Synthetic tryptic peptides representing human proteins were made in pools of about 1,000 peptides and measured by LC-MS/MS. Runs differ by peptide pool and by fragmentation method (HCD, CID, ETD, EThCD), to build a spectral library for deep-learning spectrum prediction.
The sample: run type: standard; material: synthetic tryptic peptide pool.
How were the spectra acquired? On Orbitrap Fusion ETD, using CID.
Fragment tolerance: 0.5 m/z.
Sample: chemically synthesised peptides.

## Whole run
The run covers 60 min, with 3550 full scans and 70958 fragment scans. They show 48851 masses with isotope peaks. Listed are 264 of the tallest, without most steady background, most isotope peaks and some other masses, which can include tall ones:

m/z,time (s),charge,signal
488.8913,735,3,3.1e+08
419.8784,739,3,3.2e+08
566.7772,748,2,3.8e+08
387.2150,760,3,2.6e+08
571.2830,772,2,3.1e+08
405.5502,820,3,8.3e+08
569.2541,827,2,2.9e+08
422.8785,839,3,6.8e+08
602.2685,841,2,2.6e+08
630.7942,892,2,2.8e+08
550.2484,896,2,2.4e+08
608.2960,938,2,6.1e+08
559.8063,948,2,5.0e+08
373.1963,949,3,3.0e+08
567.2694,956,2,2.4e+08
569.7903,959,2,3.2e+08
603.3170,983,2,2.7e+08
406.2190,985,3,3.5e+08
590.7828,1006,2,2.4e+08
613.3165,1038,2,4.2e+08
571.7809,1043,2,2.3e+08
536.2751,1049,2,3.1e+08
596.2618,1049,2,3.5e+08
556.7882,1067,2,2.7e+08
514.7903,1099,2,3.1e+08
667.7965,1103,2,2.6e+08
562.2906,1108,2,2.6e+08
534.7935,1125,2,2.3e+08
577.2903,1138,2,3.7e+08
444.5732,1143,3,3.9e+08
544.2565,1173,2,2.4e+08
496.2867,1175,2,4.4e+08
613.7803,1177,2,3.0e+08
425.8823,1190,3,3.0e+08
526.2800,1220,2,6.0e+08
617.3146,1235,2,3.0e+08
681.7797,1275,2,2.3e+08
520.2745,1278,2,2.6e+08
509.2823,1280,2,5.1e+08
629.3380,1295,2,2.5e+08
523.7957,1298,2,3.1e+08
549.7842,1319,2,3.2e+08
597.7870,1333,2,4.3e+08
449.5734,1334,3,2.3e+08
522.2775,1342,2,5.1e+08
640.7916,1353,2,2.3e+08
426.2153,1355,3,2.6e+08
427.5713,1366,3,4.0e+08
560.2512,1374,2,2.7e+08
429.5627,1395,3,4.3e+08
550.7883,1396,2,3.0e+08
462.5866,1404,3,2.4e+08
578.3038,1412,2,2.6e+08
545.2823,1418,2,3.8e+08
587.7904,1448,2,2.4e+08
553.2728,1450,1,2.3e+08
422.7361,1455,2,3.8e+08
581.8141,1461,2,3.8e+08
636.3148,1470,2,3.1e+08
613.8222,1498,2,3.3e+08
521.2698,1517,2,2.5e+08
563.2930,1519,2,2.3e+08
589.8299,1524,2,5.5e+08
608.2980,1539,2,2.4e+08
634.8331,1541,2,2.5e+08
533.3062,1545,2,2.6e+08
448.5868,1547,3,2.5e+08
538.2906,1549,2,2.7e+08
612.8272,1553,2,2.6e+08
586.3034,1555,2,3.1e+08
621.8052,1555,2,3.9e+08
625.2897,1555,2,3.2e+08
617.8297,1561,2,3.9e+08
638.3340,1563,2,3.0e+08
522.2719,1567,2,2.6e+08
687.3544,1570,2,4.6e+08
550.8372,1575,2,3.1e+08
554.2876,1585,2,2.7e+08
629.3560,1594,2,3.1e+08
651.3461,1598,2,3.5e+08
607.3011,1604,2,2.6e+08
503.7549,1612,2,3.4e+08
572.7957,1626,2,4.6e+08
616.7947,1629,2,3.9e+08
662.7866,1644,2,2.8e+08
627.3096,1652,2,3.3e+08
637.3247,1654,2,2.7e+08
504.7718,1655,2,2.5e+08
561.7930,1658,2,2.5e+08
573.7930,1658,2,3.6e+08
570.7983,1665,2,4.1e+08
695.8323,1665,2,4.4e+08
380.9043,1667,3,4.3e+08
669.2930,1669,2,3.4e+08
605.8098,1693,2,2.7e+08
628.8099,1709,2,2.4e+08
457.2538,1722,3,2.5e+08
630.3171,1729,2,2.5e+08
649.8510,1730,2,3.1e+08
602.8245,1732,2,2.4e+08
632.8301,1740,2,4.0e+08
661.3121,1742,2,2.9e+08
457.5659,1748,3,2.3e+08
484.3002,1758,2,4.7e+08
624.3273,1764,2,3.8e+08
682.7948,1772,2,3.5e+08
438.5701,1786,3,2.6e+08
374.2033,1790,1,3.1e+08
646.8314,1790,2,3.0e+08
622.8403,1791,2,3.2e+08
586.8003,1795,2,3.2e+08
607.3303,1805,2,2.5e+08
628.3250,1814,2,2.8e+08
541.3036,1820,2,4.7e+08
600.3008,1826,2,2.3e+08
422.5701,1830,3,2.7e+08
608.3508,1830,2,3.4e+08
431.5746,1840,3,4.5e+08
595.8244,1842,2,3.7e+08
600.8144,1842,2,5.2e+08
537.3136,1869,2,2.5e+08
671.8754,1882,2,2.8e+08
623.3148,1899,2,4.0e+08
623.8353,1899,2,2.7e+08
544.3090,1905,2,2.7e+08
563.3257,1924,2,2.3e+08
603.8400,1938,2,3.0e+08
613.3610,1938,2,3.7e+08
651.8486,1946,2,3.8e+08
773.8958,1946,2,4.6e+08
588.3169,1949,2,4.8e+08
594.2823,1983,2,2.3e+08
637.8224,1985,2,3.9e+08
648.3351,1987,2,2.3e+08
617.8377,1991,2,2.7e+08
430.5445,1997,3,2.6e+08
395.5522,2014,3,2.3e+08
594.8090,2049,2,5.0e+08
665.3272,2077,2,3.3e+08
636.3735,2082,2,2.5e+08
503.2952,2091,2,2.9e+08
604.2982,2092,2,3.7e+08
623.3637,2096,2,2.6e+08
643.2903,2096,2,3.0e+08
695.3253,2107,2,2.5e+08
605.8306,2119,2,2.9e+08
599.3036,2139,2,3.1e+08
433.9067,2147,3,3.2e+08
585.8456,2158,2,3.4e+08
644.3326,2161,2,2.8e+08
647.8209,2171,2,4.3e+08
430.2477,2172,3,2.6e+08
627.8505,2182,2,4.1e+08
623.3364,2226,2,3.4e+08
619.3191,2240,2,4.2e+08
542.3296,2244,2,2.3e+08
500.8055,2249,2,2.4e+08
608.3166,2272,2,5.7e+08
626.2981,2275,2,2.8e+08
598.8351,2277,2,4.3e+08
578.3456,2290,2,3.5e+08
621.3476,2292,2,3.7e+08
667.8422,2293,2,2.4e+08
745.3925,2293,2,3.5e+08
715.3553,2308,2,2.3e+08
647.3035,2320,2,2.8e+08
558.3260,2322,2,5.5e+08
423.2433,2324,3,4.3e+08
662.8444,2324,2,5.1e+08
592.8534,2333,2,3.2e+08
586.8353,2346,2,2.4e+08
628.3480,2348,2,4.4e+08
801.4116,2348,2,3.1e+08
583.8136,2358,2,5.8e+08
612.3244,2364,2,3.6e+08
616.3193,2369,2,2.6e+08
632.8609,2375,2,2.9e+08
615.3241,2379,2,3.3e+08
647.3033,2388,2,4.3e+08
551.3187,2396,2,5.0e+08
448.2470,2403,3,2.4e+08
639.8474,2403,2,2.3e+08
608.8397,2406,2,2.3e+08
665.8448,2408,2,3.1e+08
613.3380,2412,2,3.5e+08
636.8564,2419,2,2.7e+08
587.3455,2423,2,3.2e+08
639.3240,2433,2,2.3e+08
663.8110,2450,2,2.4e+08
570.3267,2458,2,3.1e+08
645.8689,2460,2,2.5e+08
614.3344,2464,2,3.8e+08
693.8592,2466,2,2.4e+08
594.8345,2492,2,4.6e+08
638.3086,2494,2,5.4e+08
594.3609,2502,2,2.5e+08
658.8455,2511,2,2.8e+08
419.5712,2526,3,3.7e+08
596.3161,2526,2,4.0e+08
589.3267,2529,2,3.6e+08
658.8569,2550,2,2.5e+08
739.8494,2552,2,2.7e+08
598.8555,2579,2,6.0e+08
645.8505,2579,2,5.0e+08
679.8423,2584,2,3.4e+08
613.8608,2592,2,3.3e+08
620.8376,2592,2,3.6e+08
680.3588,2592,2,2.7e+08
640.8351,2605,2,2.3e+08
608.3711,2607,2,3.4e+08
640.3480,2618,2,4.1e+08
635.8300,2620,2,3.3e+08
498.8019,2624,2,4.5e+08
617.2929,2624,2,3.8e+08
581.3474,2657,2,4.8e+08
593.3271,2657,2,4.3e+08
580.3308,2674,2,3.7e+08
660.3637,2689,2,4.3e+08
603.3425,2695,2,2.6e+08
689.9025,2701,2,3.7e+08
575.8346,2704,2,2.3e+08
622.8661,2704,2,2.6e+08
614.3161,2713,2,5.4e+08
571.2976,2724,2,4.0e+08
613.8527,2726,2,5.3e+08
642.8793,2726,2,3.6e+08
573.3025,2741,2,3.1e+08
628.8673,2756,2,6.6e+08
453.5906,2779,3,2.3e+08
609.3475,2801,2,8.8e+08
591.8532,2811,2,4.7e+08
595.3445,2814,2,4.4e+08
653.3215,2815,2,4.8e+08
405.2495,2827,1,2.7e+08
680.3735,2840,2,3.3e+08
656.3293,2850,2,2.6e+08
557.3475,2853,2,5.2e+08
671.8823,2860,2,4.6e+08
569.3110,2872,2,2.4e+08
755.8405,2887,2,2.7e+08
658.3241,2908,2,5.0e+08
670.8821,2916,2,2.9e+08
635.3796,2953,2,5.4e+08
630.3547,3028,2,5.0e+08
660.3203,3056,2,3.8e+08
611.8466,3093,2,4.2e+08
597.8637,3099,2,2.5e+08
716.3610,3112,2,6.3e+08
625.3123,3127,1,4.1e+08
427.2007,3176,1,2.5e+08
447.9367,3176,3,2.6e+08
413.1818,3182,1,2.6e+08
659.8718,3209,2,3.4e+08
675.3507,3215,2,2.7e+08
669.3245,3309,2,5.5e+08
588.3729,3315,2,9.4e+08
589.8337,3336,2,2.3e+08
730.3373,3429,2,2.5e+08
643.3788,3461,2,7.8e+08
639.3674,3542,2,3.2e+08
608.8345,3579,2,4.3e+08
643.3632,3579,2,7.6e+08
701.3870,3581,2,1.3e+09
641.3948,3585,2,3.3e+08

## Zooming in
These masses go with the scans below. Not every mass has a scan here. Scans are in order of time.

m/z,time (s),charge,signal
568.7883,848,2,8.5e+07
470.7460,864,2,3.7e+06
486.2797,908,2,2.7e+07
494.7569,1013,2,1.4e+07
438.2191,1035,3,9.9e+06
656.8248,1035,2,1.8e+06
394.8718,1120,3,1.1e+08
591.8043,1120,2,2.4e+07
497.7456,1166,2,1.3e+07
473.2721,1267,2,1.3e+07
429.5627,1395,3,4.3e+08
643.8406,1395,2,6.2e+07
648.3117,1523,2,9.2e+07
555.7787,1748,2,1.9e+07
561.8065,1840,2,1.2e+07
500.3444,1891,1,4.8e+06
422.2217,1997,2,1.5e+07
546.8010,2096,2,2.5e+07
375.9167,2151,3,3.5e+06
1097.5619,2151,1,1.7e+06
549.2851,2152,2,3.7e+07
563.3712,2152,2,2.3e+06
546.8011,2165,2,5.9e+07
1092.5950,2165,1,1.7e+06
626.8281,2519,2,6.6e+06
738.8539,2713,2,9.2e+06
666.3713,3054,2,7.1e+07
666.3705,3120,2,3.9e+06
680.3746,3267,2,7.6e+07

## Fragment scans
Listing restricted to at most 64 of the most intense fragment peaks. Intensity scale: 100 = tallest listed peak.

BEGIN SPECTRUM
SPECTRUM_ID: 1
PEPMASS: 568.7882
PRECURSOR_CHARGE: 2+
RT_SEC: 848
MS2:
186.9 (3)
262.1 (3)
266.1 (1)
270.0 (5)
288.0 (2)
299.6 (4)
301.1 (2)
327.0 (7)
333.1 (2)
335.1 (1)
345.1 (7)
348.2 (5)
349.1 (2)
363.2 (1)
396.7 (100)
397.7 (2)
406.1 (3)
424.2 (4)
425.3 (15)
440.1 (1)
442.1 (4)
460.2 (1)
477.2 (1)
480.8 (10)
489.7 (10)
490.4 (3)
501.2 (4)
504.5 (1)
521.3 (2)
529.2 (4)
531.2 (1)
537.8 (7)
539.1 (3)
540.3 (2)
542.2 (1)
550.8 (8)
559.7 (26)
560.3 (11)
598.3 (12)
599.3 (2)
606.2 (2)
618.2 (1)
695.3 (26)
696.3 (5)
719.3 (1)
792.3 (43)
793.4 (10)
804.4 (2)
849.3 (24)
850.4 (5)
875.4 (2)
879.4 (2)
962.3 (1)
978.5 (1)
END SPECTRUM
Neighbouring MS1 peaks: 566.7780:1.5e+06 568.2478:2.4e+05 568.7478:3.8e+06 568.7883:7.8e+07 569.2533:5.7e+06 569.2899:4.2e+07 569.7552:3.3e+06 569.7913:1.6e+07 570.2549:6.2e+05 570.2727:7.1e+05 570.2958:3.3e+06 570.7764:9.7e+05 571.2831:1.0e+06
What it could be:
1. GTEGPPPPAASR, firm, 99%
Ion assignments:
y2	262.1
y3	333.1
y5	501.2
y6	598.3
y6^2	299.6
y7	695.3
y7^2	348.2
y8	792.3
y8^2	396.7
y9	849.3
y9^2	425.3
y10^2	489.7
b4	345.1
b5	442.1
b6	539.1
b9	804.4
b10	875.4
y10-H2O^2	480.8
b3-H2O	270.0
b4-H2O	327.0
b5-H2O	424.2
precursor-H2O^2	559.7
y6 13C	599.3
y7 13C	696.3
y8 13C	793.4
y9 13C	850.4

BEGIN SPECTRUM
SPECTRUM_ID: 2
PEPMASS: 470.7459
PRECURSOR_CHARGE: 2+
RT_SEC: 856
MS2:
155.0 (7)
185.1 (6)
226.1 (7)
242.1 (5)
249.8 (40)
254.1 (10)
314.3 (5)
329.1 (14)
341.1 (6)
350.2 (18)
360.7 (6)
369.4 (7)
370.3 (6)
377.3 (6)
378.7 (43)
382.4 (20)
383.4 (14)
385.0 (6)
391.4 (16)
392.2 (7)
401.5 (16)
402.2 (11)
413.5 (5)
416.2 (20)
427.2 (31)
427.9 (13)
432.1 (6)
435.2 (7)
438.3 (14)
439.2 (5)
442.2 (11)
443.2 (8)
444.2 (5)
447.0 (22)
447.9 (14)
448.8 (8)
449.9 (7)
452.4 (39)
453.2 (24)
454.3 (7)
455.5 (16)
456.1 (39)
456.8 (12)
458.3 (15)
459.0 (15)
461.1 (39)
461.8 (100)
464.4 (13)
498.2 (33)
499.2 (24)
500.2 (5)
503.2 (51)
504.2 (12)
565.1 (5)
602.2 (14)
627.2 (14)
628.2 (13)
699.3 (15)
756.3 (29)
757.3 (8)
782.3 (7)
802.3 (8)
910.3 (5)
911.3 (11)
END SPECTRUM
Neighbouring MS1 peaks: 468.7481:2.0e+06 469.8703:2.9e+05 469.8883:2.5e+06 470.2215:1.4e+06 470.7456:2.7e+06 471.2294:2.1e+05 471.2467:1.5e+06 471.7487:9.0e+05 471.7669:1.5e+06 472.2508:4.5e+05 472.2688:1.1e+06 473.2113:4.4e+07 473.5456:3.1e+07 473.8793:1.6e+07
What it could be:
1. SPGPVSSPGR, firm, 99%
Ion assignments:
y3	329.1
y4	416.2
y5	503.2
y6	602.2
y7	699.3
y7^2	350.2
y8	756.3
y8^2	378.7
y9^2	427.2
b2	185.1
b3	242.1
b5	438.3
precursor-H2O^2	461.8
b5 13C	439.2
y5 13C	504.2
y8 13C	757.3

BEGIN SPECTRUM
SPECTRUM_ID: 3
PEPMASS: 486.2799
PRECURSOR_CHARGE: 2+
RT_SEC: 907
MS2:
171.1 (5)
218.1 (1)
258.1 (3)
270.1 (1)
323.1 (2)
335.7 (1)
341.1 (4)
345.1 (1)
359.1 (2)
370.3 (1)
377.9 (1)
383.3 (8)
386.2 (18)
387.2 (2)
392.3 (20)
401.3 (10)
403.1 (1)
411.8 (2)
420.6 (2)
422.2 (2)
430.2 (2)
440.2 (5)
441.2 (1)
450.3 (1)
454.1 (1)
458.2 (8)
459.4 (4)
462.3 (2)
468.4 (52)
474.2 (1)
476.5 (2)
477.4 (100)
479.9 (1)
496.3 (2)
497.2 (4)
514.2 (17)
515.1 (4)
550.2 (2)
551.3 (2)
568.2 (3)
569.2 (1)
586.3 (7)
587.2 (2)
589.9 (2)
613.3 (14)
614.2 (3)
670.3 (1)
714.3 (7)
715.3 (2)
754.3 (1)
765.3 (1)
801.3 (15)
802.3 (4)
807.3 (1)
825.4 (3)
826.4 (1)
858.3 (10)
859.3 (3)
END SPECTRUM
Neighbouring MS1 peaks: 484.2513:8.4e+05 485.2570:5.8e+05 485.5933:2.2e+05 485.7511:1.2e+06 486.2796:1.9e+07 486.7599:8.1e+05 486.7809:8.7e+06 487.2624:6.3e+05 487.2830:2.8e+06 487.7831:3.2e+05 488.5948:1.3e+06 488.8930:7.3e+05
What it could be:
1. IGSTVQPAAK, firm, 99%
Ion assignments:
y4	386.2
y5	514.2
y6	613.3
y7	714.3
y8	801.3
y8^2	401.3
y9	858.3
b2	171.1
b3	258.1
b5	458.2
b6	586.3
b9	825.4
y5-H2O	496.3
y5-NH3	497.2
y8-H2O^2	392.3
b4-H2O	341.1
b5-H2O	440.2
b6-H2O	568.2
precursor-H2O^2	477.4
y4 13C	387.2
b5-H2O 13C	441.2
y5 13C	515.1
b6 13C	587.2
y6 13C	614.2
y7 13C	715.3
y8 13C	802.3
b9 13C	826.4
y9 13C	859.3

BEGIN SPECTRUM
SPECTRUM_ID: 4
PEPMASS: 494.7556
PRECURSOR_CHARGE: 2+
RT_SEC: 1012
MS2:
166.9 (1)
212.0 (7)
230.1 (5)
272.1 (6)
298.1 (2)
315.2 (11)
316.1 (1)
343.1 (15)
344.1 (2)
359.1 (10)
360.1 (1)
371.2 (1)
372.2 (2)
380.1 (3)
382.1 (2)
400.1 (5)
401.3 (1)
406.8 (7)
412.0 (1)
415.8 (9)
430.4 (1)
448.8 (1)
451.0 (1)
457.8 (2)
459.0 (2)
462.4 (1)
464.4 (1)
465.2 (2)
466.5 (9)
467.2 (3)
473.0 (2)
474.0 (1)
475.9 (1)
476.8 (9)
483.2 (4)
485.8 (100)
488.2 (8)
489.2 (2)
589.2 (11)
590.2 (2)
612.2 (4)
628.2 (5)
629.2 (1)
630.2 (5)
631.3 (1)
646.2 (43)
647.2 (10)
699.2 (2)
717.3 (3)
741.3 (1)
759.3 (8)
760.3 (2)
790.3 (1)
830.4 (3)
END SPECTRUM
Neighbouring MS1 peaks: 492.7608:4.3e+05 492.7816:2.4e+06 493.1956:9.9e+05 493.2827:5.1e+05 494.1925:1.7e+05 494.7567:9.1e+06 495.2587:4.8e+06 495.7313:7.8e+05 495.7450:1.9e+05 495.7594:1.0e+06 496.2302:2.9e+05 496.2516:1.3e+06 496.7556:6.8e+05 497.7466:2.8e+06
What it could be:
1. ASALGTESPR, firm, 99%
Ion assignments:
y2	272.1
y3	359.1
y4	488.2
y5	589.2
y6	646.2
y7	759.3
y7^2	380.1
y8	830.4
y8^2	415.8
b3	230.1
b4	343.1
b5	400.1
b7	630.2
b8	717.3
y6-H2O	628.2
y8-H2O^2	406.8
b3-H2O	212.0
b5-H2O	382.1
b6-H2O	483.2
b7-H2O	612.2
a4	315.2
precursor-H2O^2	485.8
y3 13C	360.1
y4 13C	489.2
y5 13C	590.2
b7 13C	631.3
y6 13C	647.2
y7 13C	760.3

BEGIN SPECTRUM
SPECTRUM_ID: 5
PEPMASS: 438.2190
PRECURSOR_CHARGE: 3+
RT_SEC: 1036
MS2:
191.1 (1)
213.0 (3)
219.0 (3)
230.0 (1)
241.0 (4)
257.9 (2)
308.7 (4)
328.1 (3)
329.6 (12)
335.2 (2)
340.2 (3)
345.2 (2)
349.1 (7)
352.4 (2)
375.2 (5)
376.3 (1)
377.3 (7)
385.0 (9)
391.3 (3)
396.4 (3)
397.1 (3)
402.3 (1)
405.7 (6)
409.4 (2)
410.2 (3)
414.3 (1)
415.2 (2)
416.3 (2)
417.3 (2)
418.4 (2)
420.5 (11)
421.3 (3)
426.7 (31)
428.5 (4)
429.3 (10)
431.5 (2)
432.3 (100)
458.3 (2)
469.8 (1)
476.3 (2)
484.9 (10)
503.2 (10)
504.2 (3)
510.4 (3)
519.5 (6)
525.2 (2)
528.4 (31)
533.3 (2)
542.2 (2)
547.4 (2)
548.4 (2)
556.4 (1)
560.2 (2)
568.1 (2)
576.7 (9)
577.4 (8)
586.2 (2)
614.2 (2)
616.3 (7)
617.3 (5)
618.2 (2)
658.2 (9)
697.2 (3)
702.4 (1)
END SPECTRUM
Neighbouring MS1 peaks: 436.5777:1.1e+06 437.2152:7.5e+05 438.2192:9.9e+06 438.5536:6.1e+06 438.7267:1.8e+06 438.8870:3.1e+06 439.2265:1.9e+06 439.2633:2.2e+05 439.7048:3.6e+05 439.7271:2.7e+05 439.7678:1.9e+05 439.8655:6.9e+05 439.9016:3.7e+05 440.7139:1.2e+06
What it could be:
1. C[Carbamidomethyl]PSSQHLQSLR, firm, 99%
Ion assignments:
y3	375.2
y4	503.2
y5	616.3
y5^2	308.7
y6^2	377.3
y8^2	484.9
y9^2	528.4
y10^2	576.7
y10^3	385.0
b2	257.9
b6	697.2
b6^2	349.1
b7^2	405.7
y3 13C	376.3
y4 13C	504.2

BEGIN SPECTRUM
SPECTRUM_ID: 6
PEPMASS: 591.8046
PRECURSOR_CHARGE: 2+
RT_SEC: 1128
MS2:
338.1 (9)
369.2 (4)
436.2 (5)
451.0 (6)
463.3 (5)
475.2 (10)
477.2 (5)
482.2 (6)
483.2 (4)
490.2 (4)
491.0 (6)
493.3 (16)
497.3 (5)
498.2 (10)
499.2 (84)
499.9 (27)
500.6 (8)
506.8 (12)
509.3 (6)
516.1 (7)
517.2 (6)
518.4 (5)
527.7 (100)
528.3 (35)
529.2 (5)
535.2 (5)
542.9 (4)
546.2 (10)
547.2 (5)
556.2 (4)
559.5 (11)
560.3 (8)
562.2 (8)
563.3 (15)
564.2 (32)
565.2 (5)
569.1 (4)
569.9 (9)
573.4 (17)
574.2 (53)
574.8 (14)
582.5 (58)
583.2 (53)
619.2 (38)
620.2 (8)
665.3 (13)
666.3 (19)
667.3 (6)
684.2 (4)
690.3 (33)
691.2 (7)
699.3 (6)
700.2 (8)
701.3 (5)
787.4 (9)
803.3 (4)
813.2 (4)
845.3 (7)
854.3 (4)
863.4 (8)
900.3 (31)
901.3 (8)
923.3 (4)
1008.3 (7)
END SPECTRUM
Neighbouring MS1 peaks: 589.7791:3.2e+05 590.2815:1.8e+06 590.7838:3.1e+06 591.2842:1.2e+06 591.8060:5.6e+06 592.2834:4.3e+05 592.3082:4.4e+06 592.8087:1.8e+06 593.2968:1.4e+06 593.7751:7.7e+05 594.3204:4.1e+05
What it could be:
1. GAGPPLAGSHYR, firm, 99%
Ion assignments:
y2	338.1
y3	475.2
y4	562.2
y5	619.2
y6	690.3
y7	803.3
y8	900.3
y9^2	499.2
y10^2	527.7
y11^2	563.3
b6	493.3
b7	564.2
b10	845.3
b7-H2O	546.2
precursor-H2O^2	582.5
b7 13C	565.2
y5 13C	620.2
y6 13C	691.2
y8 13C	901.3

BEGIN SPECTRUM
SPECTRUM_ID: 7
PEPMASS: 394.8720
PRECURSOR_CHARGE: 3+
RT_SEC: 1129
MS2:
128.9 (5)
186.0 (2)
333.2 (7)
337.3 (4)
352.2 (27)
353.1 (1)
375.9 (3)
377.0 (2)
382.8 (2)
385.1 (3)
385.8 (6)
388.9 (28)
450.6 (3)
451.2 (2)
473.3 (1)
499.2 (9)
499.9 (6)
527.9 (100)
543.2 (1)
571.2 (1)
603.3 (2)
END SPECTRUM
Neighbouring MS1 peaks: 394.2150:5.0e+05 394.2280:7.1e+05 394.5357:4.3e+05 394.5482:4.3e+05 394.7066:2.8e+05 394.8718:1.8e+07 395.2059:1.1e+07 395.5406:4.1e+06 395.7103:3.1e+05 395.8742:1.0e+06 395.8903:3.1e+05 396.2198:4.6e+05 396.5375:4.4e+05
What it could be:
1. GAGPPLAGSHYR, good, 90%
Ion assignments:
y8^2	450.6
y9^2	499.2
y10^2	527.9
y11^3	375.9
b2	128.9
a5 or y10^3	352.2
precursor-H2O^3	388.9

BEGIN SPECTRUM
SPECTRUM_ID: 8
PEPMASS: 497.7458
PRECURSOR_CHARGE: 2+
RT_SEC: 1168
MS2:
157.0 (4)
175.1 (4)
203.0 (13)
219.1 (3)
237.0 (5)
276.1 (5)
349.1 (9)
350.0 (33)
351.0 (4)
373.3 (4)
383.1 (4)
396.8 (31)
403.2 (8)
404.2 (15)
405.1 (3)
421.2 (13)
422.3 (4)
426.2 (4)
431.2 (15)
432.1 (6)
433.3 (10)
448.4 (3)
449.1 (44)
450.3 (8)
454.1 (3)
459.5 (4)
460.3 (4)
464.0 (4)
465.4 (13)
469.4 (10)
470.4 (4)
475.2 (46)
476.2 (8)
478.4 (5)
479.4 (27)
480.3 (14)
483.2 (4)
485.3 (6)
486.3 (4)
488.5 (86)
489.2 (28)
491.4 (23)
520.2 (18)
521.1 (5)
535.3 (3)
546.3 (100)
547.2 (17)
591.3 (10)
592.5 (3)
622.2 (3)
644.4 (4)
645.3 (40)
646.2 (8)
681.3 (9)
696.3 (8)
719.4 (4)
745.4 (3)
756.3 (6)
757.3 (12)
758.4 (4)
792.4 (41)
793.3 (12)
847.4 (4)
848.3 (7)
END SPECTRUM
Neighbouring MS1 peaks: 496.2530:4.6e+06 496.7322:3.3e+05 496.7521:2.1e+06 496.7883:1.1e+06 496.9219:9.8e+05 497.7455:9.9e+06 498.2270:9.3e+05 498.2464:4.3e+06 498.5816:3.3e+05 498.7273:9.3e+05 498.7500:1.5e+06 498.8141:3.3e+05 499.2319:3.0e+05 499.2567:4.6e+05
What it could be:
1. SDFVAAQEK, firm, 99%
Ion assignments:
y2	276.1
y3	404.2
y4	475.2
y5	546.3
y6	645.3
y7	792.4
y7^2	396.8
b2	203.0
b3	350.0
b4	449.1
b5	520.2
b6	591.3
b7	719.4
b8	848.3
b4-H2O	431.2
a2	175.1
a4	421.2
precursor-H2O^2	488.5
b3 13C	351.0
y3 13C	405.1
b4-H2O 13C	432.1
b4 13C	450.3
y4 13C	476.2
b5 13C	521.1
y5 13C	547.2
y6 13C	646.2
y7 13C	793.3

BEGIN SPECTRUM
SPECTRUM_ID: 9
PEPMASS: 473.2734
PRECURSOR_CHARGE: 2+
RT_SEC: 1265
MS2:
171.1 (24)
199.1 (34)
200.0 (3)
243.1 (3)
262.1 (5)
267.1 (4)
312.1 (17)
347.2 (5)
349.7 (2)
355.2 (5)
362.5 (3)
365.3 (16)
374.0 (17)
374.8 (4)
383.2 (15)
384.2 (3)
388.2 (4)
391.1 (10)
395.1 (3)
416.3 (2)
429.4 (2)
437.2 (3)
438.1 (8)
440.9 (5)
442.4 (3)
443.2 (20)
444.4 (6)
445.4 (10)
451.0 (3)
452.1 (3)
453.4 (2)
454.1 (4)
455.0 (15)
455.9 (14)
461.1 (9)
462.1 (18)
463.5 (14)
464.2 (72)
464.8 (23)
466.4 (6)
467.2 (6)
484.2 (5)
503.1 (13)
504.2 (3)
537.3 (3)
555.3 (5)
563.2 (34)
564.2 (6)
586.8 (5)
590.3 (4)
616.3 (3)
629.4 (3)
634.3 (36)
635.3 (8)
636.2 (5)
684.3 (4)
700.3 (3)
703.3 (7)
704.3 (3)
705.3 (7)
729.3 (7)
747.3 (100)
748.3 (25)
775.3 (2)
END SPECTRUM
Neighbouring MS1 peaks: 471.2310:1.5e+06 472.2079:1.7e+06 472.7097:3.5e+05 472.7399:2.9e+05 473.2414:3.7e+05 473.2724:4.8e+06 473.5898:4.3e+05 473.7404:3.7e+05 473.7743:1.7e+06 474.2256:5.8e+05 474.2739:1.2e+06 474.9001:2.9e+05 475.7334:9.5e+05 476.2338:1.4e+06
What it could be:
1. VVLATAESR, firm, 99%
Ion assignments:
y2	262.1
y3	391.1
y4	462.1
y5	563.2
y6	634.3
y7	747.3
b2	199.1
b3	312.1
b4	383.2
b5	484.2
b6	555.3
b7	684.3
y6-H2O	616.3
y7-H2O	729.3
b6-H2O	537.3
a2	171.1
a4	355.2
b4-H2O or y7-H2O^2	365.3
y7^2 or y3-NH3	374.0
precursor-H2O^2	464.2
b4 13C	384.2
y5 13C	564.2
y6 13C	635.3
y7 13C	748.3

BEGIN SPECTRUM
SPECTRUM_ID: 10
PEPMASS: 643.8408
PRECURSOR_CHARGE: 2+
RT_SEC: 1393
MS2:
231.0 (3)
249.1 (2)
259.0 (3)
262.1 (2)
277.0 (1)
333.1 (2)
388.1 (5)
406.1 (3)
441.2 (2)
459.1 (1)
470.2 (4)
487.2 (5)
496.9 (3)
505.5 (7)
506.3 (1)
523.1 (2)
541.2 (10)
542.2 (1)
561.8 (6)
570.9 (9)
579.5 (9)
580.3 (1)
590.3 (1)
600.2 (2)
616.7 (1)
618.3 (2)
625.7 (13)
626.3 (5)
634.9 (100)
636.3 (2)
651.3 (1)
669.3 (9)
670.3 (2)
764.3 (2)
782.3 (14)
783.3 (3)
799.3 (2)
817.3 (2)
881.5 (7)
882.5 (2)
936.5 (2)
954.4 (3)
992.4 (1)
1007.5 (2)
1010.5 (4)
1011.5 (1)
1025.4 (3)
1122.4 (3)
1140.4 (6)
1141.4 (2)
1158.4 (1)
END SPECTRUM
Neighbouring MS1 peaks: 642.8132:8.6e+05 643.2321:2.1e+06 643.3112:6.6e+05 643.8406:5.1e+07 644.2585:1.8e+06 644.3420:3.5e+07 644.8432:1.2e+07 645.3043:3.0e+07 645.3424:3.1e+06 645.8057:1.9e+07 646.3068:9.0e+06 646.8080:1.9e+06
What it could be:
1. EFEVLKAHADK, firm, 99%
Ion assignments:
y2	262.1
y3	333.1
y4	470.2
y5	541.2
y6	669.3
y7	782.3
y8	881.5
y8^2	441.2
y9	1010.5
y10^2	579.5
b3	406.1
b5	618.3
b7	817.3
b8	954.4
b9	1025.4
b10	1140.4
b2-H2O	259.0
b3-H2O	388.1
b4-H2O	487.2
b5-H2O	600.2
b9-H2O	1007.5
b10-H2O	1122.4
precursor-H2O^2	634.9
y5 13C	542.2
y6 13C	670.3
y7 13C	783.3
y8 13C	882.5
y9 13C	1011.5
b10 13C	1141.4

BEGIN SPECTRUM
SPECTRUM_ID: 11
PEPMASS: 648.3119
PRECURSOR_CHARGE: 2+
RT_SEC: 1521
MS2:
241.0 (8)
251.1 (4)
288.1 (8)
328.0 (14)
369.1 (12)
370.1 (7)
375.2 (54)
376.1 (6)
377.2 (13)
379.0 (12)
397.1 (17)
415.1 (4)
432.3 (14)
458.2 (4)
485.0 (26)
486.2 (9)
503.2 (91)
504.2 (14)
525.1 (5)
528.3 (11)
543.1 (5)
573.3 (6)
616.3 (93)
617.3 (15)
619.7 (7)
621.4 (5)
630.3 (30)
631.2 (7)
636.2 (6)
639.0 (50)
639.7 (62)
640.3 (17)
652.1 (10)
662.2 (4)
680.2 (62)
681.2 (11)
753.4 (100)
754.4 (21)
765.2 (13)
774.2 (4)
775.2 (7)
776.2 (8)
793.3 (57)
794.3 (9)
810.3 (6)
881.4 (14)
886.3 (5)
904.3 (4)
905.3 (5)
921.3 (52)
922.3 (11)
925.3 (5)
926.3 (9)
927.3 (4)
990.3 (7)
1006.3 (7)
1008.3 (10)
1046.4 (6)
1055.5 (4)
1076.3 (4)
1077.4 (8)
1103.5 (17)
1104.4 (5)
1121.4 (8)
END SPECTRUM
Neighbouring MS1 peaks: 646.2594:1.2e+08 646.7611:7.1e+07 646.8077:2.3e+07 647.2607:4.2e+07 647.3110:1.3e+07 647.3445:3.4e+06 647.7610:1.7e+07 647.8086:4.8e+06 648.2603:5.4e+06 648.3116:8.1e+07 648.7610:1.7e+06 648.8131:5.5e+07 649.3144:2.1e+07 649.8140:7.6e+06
Compared with scan 5, this peptide measures about 17.03 Da lighter. The peaks in common include that scan's y3, y4, y5, y6^2, y8^2 and y9^2. Moved by the same mass: that scan's b2 to 241.0, b6 to 680.2.
What it could be:
1. C[Pyro-carbamidomethyl]PSSQHLQSLR, fair, 75%
Ion assignments:
y2	288.1
y3	375.2
y4	503.2
y5	616.3
y6	753.4
y6^2	377.2
y7	881.4
y8^2	485.0
y9	1055.5
y9^2	528.3
b2	241.0
b3	328.0
b4	415.1
b5	543.1
b6	680.2
b7	793.3
b8	921.3
b9	1008.3
b10	1121.4
y7-H2O^2	432.3
b4-H2O	397.1
b5-H2O	525.1
b6-H2O	662.2
b7-H2O	775.2
b7-NH3	776.2
b8-NH3	904.3
b9-H2O	990.3
b10-H2O	1103.5
precursor-H2O^2	639.7
y3 13C	376.1
y4 13C	504.2
y5 13C	617.3
b6 13C	681.2
y6 13C	754.4
b7 13C	794.3
b8 13C	922.3

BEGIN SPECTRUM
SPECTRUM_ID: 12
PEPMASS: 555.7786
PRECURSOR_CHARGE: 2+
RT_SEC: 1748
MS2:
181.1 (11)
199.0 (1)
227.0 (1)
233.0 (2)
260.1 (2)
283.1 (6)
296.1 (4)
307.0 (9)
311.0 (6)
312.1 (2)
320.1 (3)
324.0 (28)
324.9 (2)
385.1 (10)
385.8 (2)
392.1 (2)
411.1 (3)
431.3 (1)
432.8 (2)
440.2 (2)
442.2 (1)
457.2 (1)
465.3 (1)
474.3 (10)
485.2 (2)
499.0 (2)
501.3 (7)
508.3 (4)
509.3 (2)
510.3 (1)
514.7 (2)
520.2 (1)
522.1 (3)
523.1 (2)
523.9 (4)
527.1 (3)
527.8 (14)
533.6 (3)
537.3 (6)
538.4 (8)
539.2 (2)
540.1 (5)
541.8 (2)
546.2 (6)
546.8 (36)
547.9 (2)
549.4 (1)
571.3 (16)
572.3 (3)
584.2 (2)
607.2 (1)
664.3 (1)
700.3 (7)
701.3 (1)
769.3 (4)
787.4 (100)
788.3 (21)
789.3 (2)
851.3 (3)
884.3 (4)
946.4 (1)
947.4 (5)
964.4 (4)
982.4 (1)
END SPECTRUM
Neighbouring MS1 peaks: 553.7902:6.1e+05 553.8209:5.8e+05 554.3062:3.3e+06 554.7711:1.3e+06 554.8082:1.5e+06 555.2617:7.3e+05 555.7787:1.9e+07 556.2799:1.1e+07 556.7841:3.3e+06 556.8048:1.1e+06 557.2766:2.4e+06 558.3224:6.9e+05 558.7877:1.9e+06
What it could be:
1. YC[Carbamidomethyl]SEPTLLK, firm, 99%
Ion assignments:
y2	260.1
y4	474.3
y5	571.3
y6	700.3
y7	787.4
y8	947.4
b2	324.0
b3	411.1
b4	540.1
b7	851.3
b8	964.4
y7-H2O	769.3
y7-H2O^2	385.1
b2-NH3	307.0
b4-H2O	522.1
a2	296.1
precursor-H2O^2	546.8
y5 13C	572.3
y6 13C	701.3
y7 13C	788.3

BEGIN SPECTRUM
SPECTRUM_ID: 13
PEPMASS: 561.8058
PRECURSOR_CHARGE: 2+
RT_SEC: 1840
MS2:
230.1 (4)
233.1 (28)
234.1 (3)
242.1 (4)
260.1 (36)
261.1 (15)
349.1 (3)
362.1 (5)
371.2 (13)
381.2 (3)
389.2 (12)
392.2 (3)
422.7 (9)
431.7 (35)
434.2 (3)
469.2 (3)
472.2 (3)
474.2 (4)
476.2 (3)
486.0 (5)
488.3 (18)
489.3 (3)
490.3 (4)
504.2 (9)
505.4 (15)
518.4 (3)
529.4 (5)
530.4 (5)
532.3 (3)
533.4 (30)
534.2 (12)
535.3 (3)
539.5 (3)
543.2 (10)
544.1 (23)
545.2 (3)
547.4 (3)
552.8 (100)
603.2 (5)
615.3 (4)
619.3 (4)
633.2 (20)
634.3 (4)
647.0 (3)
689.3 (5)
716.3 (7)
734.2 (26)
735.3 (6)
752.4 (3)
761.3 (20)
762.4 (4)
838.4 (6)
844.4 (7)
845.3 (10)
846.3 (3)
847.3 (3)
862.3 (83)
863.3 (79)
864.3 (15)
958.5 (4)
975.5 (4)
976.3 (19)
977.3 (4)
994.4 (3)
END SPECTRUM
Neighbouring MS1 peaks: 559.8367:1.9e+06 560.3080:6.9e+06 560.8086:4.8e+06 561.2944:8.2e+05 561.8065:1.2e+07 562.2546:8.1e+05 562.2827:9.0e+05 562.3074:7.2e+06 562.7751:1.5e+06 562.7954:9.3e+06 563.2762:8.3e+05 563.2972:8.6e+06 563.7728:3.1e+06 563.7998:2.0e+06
What it could be:
1. FLTKEDELK, firm, 99%
Ion assignments:
y2	260.1
y3	389.2
y4	504.2
y5	633.2
y6	761.3
y6^2	381.2
y7	862.3
y7^2	431.7
y8	975.5
y8^2	488.3
b2	261.1
b3	362.1
b4	490.3
b5	619.3
b6	734.2
b8	976.3
y2-H2O	242.1
y3-H2O	371.2
y5-H2O	615.3
y7-H2O	844.4
y7-H2O^2	422.7
b4-H2O	472.2
b6-H2O	716.3
a2	233.1
b7-H2O or y7-NH3	845.3
precursor-H2O^2	552.8
y5 13C	634.3
b6 13C	735.3
y6 13C	762.4
b8 13C	977.3

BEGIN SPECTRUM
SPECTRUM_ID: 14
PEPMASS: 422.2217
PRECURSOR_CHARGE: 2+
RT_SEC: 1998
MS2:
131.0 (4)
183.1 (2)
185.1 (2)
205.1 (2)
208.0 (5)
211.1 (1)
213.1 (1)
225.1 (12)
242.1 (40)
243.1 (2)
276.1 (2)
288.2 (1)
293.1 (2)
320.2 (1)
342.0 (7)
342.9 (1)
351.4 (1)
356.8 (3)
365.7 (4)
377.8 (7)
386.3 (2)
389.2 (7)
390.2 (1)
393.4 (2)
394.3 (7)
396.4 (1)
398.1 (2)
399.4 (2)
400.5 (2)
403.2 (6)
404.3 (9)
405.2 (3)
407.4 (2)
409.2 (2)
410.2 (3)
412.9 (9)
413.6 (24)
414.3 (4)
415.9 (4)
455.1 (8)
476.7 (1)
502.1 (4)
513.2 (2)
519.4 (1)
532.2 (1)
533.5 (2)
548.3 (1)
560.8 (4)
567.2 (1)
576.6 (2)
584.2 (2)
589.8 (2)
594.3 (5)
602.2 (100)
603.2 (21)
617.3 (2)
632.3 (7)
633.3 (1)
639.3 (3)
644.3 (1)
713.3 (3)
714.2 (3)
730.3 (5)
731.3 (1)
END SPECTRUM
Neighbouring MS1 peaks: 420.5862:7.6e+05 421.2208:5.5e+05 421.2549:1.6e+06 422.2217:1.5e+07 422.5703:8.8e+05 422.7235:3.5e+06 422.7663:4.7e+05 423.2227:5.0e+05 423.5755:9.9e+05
What it could be:
1. LQFLHDA, firm, 99%
Ion assignments:
y3	342.0
y4	455.1
y5	602.2
y6	730.3
y6^2	365.7
b2	242.1
b3	389.2
b4	502.1
b5	639.3
y6-NH3	713.3
b2-NH3	225.1
precursor-H2O^2	412.9
b3 13C	390.2
y5 13C	603.2
y6 13C	731.3

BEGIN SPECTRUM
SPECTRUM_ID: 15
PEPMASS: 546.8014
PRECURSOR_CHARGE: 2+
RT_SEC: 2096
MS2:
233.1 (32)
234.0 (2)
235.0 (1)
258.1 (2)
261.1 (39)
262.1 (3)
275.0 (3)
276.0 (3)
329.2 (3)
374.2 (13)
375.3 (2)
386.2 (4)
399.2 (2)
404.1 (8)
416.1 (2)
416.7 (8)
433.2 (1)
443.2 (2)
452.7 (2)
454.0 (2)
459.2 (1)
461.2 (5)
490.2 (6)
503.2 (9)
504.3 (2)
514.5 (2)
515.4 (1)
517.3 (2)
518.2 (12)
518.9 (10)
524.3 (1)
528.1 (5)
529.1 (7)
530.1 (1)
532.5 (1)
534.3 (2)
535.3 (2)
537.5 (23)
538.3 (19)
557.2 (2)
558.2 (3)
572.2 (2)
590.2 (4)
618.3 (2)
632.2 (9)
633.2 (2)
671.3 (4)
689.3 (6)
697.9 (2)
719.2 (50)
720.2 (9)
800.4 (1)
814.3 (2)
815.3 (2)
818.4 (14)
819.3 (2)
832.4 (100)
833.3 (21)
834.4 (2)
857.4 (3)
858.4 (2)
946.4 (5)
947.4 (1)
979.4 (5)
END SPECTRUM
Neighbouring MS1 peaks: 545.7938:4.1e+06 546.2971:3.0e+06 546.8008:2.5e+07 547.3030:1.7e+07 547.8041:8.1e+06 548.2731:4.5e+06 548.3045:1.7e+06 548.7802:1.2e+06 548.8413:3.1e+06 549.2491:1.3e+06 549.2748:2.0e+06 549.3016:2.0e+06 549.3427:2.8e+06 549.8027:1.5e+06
What it could be:
1. FLLSEVEQK, firm, 99%
Ion assignments:
y2	275.0
y3	404.1
y4	503.2
y5	632.2
y6	719.2
y7	832.4
y7^2	416.7
b2	261.1
b3	374.2
b4	461.2
b5	590.2
b6	689.3
b7	818.4
b8	946.4
y3-H2O	386.2
y7-H2O	814.3
y7-NH3	815.3
b6-H2O	671.3
a2	233.1
precursor-H2O^2	537.5
b3 13C	375.3
y4 13C	504.3
y5 13C	633.2
y6 13C	720.2
b7 13C	819.3
y7 13C	833.3
b8 13C	947.4

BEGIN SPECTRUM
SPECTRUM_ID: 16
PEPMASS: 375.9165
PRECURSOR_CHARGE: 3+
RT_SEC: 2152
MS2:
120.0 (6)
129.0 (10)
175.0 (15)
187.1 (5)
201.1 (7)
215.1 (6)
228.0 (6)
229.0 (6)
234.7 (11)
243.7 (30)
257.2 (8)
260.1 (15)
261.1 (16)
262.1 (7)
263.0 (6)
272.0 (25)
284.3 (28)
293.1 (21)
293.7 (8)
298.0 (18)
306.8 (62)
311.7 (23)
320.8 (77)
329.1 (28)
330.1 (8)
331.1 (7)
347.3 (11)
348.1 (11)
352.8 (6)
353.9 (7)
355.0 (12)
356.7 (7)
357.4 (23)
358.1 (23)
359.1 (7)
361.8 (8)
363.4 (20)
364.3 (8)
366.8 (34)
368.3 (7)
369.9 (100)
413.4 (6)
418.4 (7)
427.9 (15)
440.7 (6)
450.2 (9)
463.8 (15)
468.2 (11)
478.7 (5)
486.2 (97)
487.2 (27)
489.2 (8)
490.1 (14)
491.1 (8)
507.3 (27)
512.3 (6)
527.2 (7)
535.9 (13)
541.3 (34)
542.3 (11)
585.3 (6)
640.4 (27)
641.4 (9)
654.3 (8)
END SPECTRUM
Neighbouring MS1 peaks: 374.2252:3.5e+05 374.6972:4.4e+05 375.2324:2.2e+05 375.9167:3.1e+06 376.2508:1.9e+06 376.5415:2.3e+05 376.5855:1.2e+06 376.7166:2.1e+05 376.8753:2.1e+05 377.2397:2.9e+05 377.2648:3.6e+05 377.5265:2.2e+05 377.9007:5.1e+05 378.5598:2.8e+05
What it could be:
1. VKLSIVLTPR, firm, 99%
Ion assignments:
y1	175.0
y2	272.0
y3^2	187.1
y4	486.2
y4^2	243.7
y5	585.3
y5^2	293.1
y8^2	450.2
b2	228.0
b5	541.3
b6	640.4
b6^2	320.8
b8^2	427.9
y4-H2O	468.2
b6-H2O^2	311.7
precursor-H2O^3	369.9
y4 13C	487.2
b5 13C	542.3
b6 13C	641.4

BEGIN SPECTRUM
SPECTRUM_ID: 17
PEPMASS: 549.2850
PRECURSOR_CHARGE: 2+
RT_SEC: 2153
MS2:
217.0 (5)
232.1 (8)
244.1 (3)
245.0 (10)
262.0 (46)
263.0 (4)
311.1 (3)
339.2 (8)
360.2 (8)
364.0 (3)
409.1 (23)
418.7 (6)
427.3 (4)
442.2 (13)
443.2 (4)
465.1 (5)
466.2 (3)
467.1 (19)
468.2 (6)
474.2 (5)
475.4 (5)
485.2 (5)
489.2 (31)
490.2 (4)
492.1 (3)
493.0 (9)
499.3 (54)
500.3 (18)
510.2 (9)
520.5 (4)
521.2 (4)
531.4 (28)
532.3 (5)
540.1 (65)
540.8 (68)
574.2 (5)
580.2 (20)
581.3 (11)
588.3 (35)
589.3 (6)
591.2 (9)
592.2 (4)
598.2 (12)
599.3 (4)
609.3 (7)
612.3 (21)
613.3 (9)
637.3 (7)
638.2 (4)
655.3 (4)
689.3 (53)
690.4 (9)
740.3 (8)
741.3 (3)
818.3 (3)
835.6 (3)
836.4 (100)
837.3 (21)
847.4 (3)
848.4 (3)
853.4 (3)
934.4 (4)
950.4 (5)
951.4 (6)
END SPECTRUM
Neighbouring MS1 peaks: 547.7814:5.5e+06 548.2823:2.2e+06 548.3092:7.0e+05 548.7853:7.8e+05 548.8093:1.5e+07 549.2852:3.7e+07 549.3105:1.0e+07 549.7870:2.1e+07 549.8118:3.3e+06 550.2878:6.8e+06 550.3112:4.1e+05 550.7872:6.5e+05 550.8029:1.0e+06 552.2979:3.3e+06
What it could be:
1. FNFTVENVK, firm, 99%
Ion assignments:
y3	360.2
y4	489.2
y5	588.3
y6	689.3
y7	836.4
y7^2	418.7
y8	950.4
b2	262.0
b3	409.1
b4	510.2
b5	609.3
b8	951.4
y7-H2O	818.3
b2-H2O	244.1
b2-NH3	245.0
b4-H2O	492.1
b4-NH3	493.0
b5-H2O	591.2
b8-NH3	934.4
precursor-H2O^2	540.1
y4 13C	490.2
y5 13C	589.3
y6 13C	690.4
y7 13C	837.3

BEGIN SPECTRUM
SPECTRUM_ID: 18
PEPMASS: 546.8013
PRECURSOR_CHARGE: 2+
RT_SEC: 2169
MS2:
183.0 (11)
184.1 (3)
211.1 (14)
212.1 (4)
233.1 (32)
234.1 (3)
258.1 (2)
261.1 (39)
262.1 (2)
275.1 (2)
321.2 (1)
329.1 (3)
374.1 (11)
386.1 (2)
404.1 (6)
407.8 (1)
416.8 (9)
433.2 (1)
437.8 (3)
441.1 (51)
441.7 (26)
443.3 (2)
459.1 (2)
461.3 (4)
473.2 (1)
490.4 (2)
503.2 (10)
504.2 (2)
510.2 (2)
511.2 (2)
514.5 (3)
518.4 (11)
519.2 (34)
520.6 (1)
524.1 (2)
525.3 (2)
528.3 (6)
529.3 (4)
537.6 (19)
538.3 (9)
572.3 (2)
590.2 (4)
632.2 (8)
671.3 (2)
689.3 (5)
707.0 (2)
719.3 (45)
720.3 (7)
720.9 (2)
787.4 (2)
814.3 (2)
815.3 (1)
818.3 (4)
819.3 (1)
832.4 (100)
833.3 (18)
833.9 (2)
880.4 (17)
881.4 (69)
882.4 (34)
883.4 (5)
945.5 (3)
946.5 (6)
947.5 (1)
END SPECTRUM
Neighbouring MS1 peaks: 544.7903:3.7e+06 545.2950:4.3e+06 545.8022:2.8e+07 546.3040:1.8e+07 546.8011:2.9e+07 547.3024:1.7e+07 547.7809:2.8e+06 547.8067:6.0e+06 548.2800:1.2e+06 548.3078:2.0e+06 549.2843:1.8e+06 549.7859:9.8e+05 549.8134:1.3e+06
Same precursor as scan 15. Recurring here: that scan's b8, y2, y3, y4, y5, y6, y7 and y7^2.
What it could be:
1. FLLSEVEQK, firm, 99%
Ion assignments:
y2	275.1
y3	404.1
y4	503.2
y5	632.2
y6	719.3
y7	832.4
y7^2	416.8
y8	945.5
b2	261.1
b3	374.1
b4	461.3
b5	590.2
b6	689.3
b7	818.3
b8	946.5
y3-H2O	386.1
y7-H2O	814.3
b6-H2O	671.3
a2	233.1
precursor-H2O^2	537.6
y4 13C	504.2
y6 13C	720.3
b7 13C	819.3
y7 13C	833.3
b8 13C	947.5

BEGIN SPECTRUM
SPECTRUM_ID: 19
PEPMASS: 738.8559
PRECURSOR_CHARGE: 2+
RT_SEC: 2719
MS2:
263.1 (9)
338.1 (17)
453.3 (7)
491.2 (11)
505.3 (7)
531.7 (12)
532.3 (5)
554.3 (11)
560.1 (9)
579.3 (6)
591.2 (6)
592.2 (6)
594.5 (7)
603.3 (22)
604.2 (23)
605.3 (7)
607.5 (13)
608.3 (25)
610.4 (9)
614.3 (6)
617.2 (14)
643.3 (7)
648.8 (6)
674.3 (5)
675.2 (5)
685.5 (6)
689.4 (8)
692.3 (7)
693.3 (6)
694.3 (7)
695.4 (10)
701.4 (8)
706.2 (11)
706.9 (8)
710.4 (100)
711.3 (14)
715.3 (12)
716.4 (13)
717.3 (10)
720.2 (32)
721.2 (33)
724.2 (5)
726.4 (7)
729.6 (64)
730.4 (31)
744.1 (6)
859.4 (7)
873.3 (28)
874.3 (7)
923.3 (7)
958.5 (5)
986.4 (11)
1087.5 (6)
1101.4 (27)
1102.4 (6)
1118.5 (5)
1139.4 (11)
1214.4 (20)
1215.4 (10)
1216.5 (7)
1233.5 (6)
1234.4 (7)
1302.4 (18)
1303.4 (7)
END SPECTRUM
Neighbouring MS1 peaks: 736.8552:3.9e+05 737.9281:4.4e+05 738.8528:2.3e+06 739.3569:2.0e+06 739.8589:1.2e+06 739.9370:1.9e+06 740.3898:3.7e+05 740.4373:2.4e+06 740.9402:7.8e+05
What it could be: no reliable match

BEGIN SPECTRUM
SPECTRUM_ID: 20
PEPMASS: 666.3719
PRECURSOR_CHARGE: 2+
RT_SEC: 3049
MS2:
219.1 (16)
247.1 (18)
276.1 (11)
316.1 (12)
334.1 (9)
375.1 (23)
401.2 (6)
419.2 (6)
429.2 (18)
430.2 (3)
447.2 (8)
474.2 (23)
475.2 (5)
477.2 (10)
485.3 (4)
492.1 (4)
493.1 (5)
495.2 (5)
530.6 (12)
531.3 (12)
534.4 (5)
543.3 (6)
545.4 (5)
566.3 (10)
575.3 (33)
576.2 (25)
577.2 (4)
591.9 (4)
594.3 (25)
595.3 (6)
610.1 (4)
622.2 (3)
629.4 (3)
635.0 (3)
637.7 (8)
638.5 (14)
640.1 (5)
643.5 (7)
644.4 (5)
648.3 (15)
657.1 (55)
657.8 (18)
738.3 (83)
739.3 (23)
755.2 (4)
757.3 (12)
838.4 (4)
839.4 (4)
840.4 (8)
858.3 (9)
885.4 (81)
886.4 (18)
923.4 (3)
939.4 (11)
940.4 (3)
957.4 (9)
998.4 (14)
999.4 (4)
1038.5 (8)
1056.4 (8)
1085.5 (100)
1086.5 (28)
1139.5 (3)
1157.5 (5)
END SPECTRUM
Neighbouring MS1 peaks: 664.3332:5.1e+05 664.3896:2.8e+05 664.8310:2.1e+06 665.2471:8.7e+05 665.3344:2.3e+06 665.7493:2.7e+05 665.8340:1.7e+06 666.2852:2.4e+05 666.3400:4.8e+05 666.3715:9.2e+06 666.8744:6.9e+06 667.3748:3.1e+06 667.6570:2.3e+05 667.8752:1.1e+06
What it could be:
1. FVSLFYTVVTR, firm, 99%
Ion assignments:
y2	276.1
y3	375.1
y4	474.2
y5	575.3
y6	738.3
y7	885.4
y8	998.4
y9	1085.5
y9^2	543.3
b2	247.1
b3	334.1
b4	447.2
b5	594.3
b6	757.3
b7	858.3
b8	957.4
b9	1056.4
b10	1157.5
b3-H2O	316.1
b4-H2O	429.2
b7-H2O	840.4
b8-H2O	939.4
b9-H2O	1038.5
b10-H2O	1139.5
a2	219.1
a4	419.2
a5	566.3
precursor-H2O^2	657.1
y4 13C	475.2
b5 13C	595.3
y7 13C	886.4
b8-H2O 13C	940.4
y8 13C	999.4
y9 13C	1086.5

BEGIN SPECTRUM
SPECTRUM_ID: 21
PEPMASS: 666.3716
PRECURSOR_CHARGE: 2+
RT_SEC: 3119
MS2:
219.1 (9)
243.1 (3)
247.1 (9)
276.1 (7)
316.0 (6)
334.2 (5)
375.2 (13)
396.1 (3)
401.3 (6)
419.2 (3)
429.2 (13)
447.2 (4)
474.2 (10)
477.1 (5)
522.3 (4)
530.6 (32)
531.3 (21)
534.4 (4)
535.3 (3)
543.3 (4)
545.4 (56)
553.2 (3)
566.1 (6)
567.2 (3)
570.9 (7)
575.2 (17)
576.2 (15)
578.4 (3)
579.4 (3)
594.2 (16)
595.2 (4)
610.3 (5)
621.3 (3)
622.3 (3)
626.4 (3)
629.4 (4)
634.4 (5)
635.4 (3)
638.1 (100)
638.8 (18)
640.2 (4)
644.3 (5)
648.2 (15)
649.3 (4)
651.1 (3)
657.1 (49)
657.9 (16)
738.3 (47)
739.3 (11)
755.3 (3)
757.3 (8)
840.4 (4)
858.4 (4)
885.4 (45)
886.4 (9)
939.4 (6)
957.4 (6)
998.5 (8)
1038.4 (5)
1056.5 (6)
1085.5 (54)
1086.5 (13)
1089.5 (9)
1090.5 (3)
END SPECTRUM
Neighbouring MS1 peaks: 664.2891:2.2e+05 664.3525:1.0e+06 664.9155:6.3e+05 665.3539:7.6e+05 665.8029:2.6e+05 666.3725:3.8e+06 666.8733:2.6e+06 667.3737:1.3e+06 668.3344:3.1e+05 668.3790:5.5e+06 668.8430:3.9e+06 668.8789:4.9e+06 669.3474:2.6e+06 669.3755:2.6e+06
The same precursor as scan 20. Shared peaks include scan 20's y3, y4, y5, y6, y7, y8, y9 and y9^2.
What it could be:
1. FVSLFYTVVTR, firm, 99%
Ion assignments:
y2	276.1
y3	375.2
y4	474.2
y5	575.2
y6	738.3
y7	885.4
y8	998.5
y9	1085.5
y9^2	543.3
b2	247.1
b3	334.2
b4	447.2
b5	594.2
b6	757.3
b7	858.4
b8	957.4
b9	1056.5
b3-H2O	316.0
b4-H2O	429.2
b7-H2O	840.4
b8-H2O	939.4
b9-H2O	1038.4
a2	219.1
a4	419.2
precursor-H2O^2	657.1
b5 13C	595.2
y7 13C	886.4
y9 13C	1086.5

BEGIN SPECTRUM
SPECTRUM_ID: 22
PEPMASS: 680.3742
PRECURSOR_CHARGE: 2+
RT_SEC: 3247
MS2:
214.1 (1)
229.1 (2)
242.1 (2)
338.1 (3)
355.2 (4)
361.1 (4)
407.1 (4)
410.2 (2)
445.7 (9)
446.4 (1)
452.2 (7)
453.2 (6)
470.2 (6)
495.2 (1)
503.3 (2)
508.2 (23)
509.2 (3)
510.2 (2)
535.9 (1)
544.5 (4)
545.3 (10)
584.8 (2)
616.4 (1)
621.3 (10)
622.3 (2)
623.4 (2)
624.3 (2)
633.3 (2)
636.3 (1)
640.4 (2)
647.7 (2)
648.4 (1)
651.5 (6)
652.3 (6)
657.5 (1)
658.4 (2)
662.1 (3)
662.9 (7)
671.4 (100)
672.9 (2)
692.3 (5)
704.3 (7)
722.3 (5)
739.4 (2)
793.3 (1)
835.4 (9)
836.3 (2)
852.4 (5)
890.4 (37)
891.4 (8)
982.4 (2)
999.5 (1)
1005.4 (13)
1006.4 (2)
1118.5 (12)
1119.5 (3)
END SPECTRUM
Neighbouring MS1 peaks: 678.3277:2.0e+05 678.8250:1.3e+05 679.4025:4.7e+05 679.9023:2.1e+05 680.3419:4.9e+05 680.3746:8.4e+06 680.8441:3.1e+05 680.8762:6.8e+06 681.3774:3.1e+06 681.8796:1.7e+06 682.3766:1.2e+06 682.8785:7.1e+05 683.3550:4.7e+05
What it could be:
1. QLLDPTAIFWR, firm, 99%
Ion assignments:
y2	361.1
y3	508.2
y4	621.3
y5	692.3
y7	890.4
y7^2	445.7
y8	1005.4
y8^2	503.3
y9	1118.5
b2	242.1
b3	355.2
b4	470.2
b7	739.4
b8	852.4
b9	999.5
b3-NH3	338.1
b4-H2O	452.2
b7-NH3	722.3
b8-NH3	835.4
b9-NH3	982.4
precursor-H2O^2	671.4
y3 13C	509.2
y4 13C	622.3
b8-NH3 13C	836.3
y7 13C	891.4
y8 13C	1006.4
y9 13C	1119.5

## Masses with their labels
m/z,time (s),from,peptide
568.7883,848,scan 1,GTEGPPPPAASR
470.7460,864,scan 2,SPGPVSSPGR
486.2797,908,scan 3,IGSTVQPAAK
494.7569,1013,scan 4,ASALGTESPR
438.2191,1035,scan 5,C[Carbamidomethyl]PSSQHLQSLR
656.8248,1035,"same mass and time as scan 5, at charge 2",C[Carbamidomethyl]PSSQHLQSLR
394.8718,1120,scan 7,GAGPPLAGSHYR
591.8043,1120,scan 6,GAGPPLAGSHYR
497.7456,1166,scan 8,SDFVAAQEK
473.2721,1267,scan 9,VVLATAESR
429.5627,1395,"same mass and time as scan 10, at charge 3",EFEVLKAHADK
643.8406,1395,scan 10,EFEVLKAHADK
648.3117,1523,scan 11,C[Pyro-carbamidomethyl]PSSQHLQSLR (uncertain)
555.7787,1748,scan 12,YC[Carbamidomethyl]SEPTLLK
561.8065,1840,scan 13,FLTKEDELK
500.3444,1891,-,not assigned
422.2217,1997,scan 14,LQFLHDA
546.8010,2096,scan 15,FLLSEVEQK
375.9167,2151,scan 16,VKLSIVLTPR
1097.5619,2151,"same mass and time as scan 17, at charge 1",FNFTVENVK
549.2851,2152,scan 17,FNFTVENVK
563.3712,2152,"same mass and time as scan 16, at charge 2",VKLSIVLTPR
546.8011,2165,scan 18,FLLSEVEQK
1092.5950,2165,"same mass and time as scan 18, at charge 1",FLLSEVEQK
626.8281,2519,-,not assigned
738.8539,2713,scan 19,not assigned
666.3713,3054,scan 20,FVSLFYTVVTR
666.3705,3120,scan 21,FVSLFYTVVTR
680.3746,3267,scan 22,QLLDPTAIFWR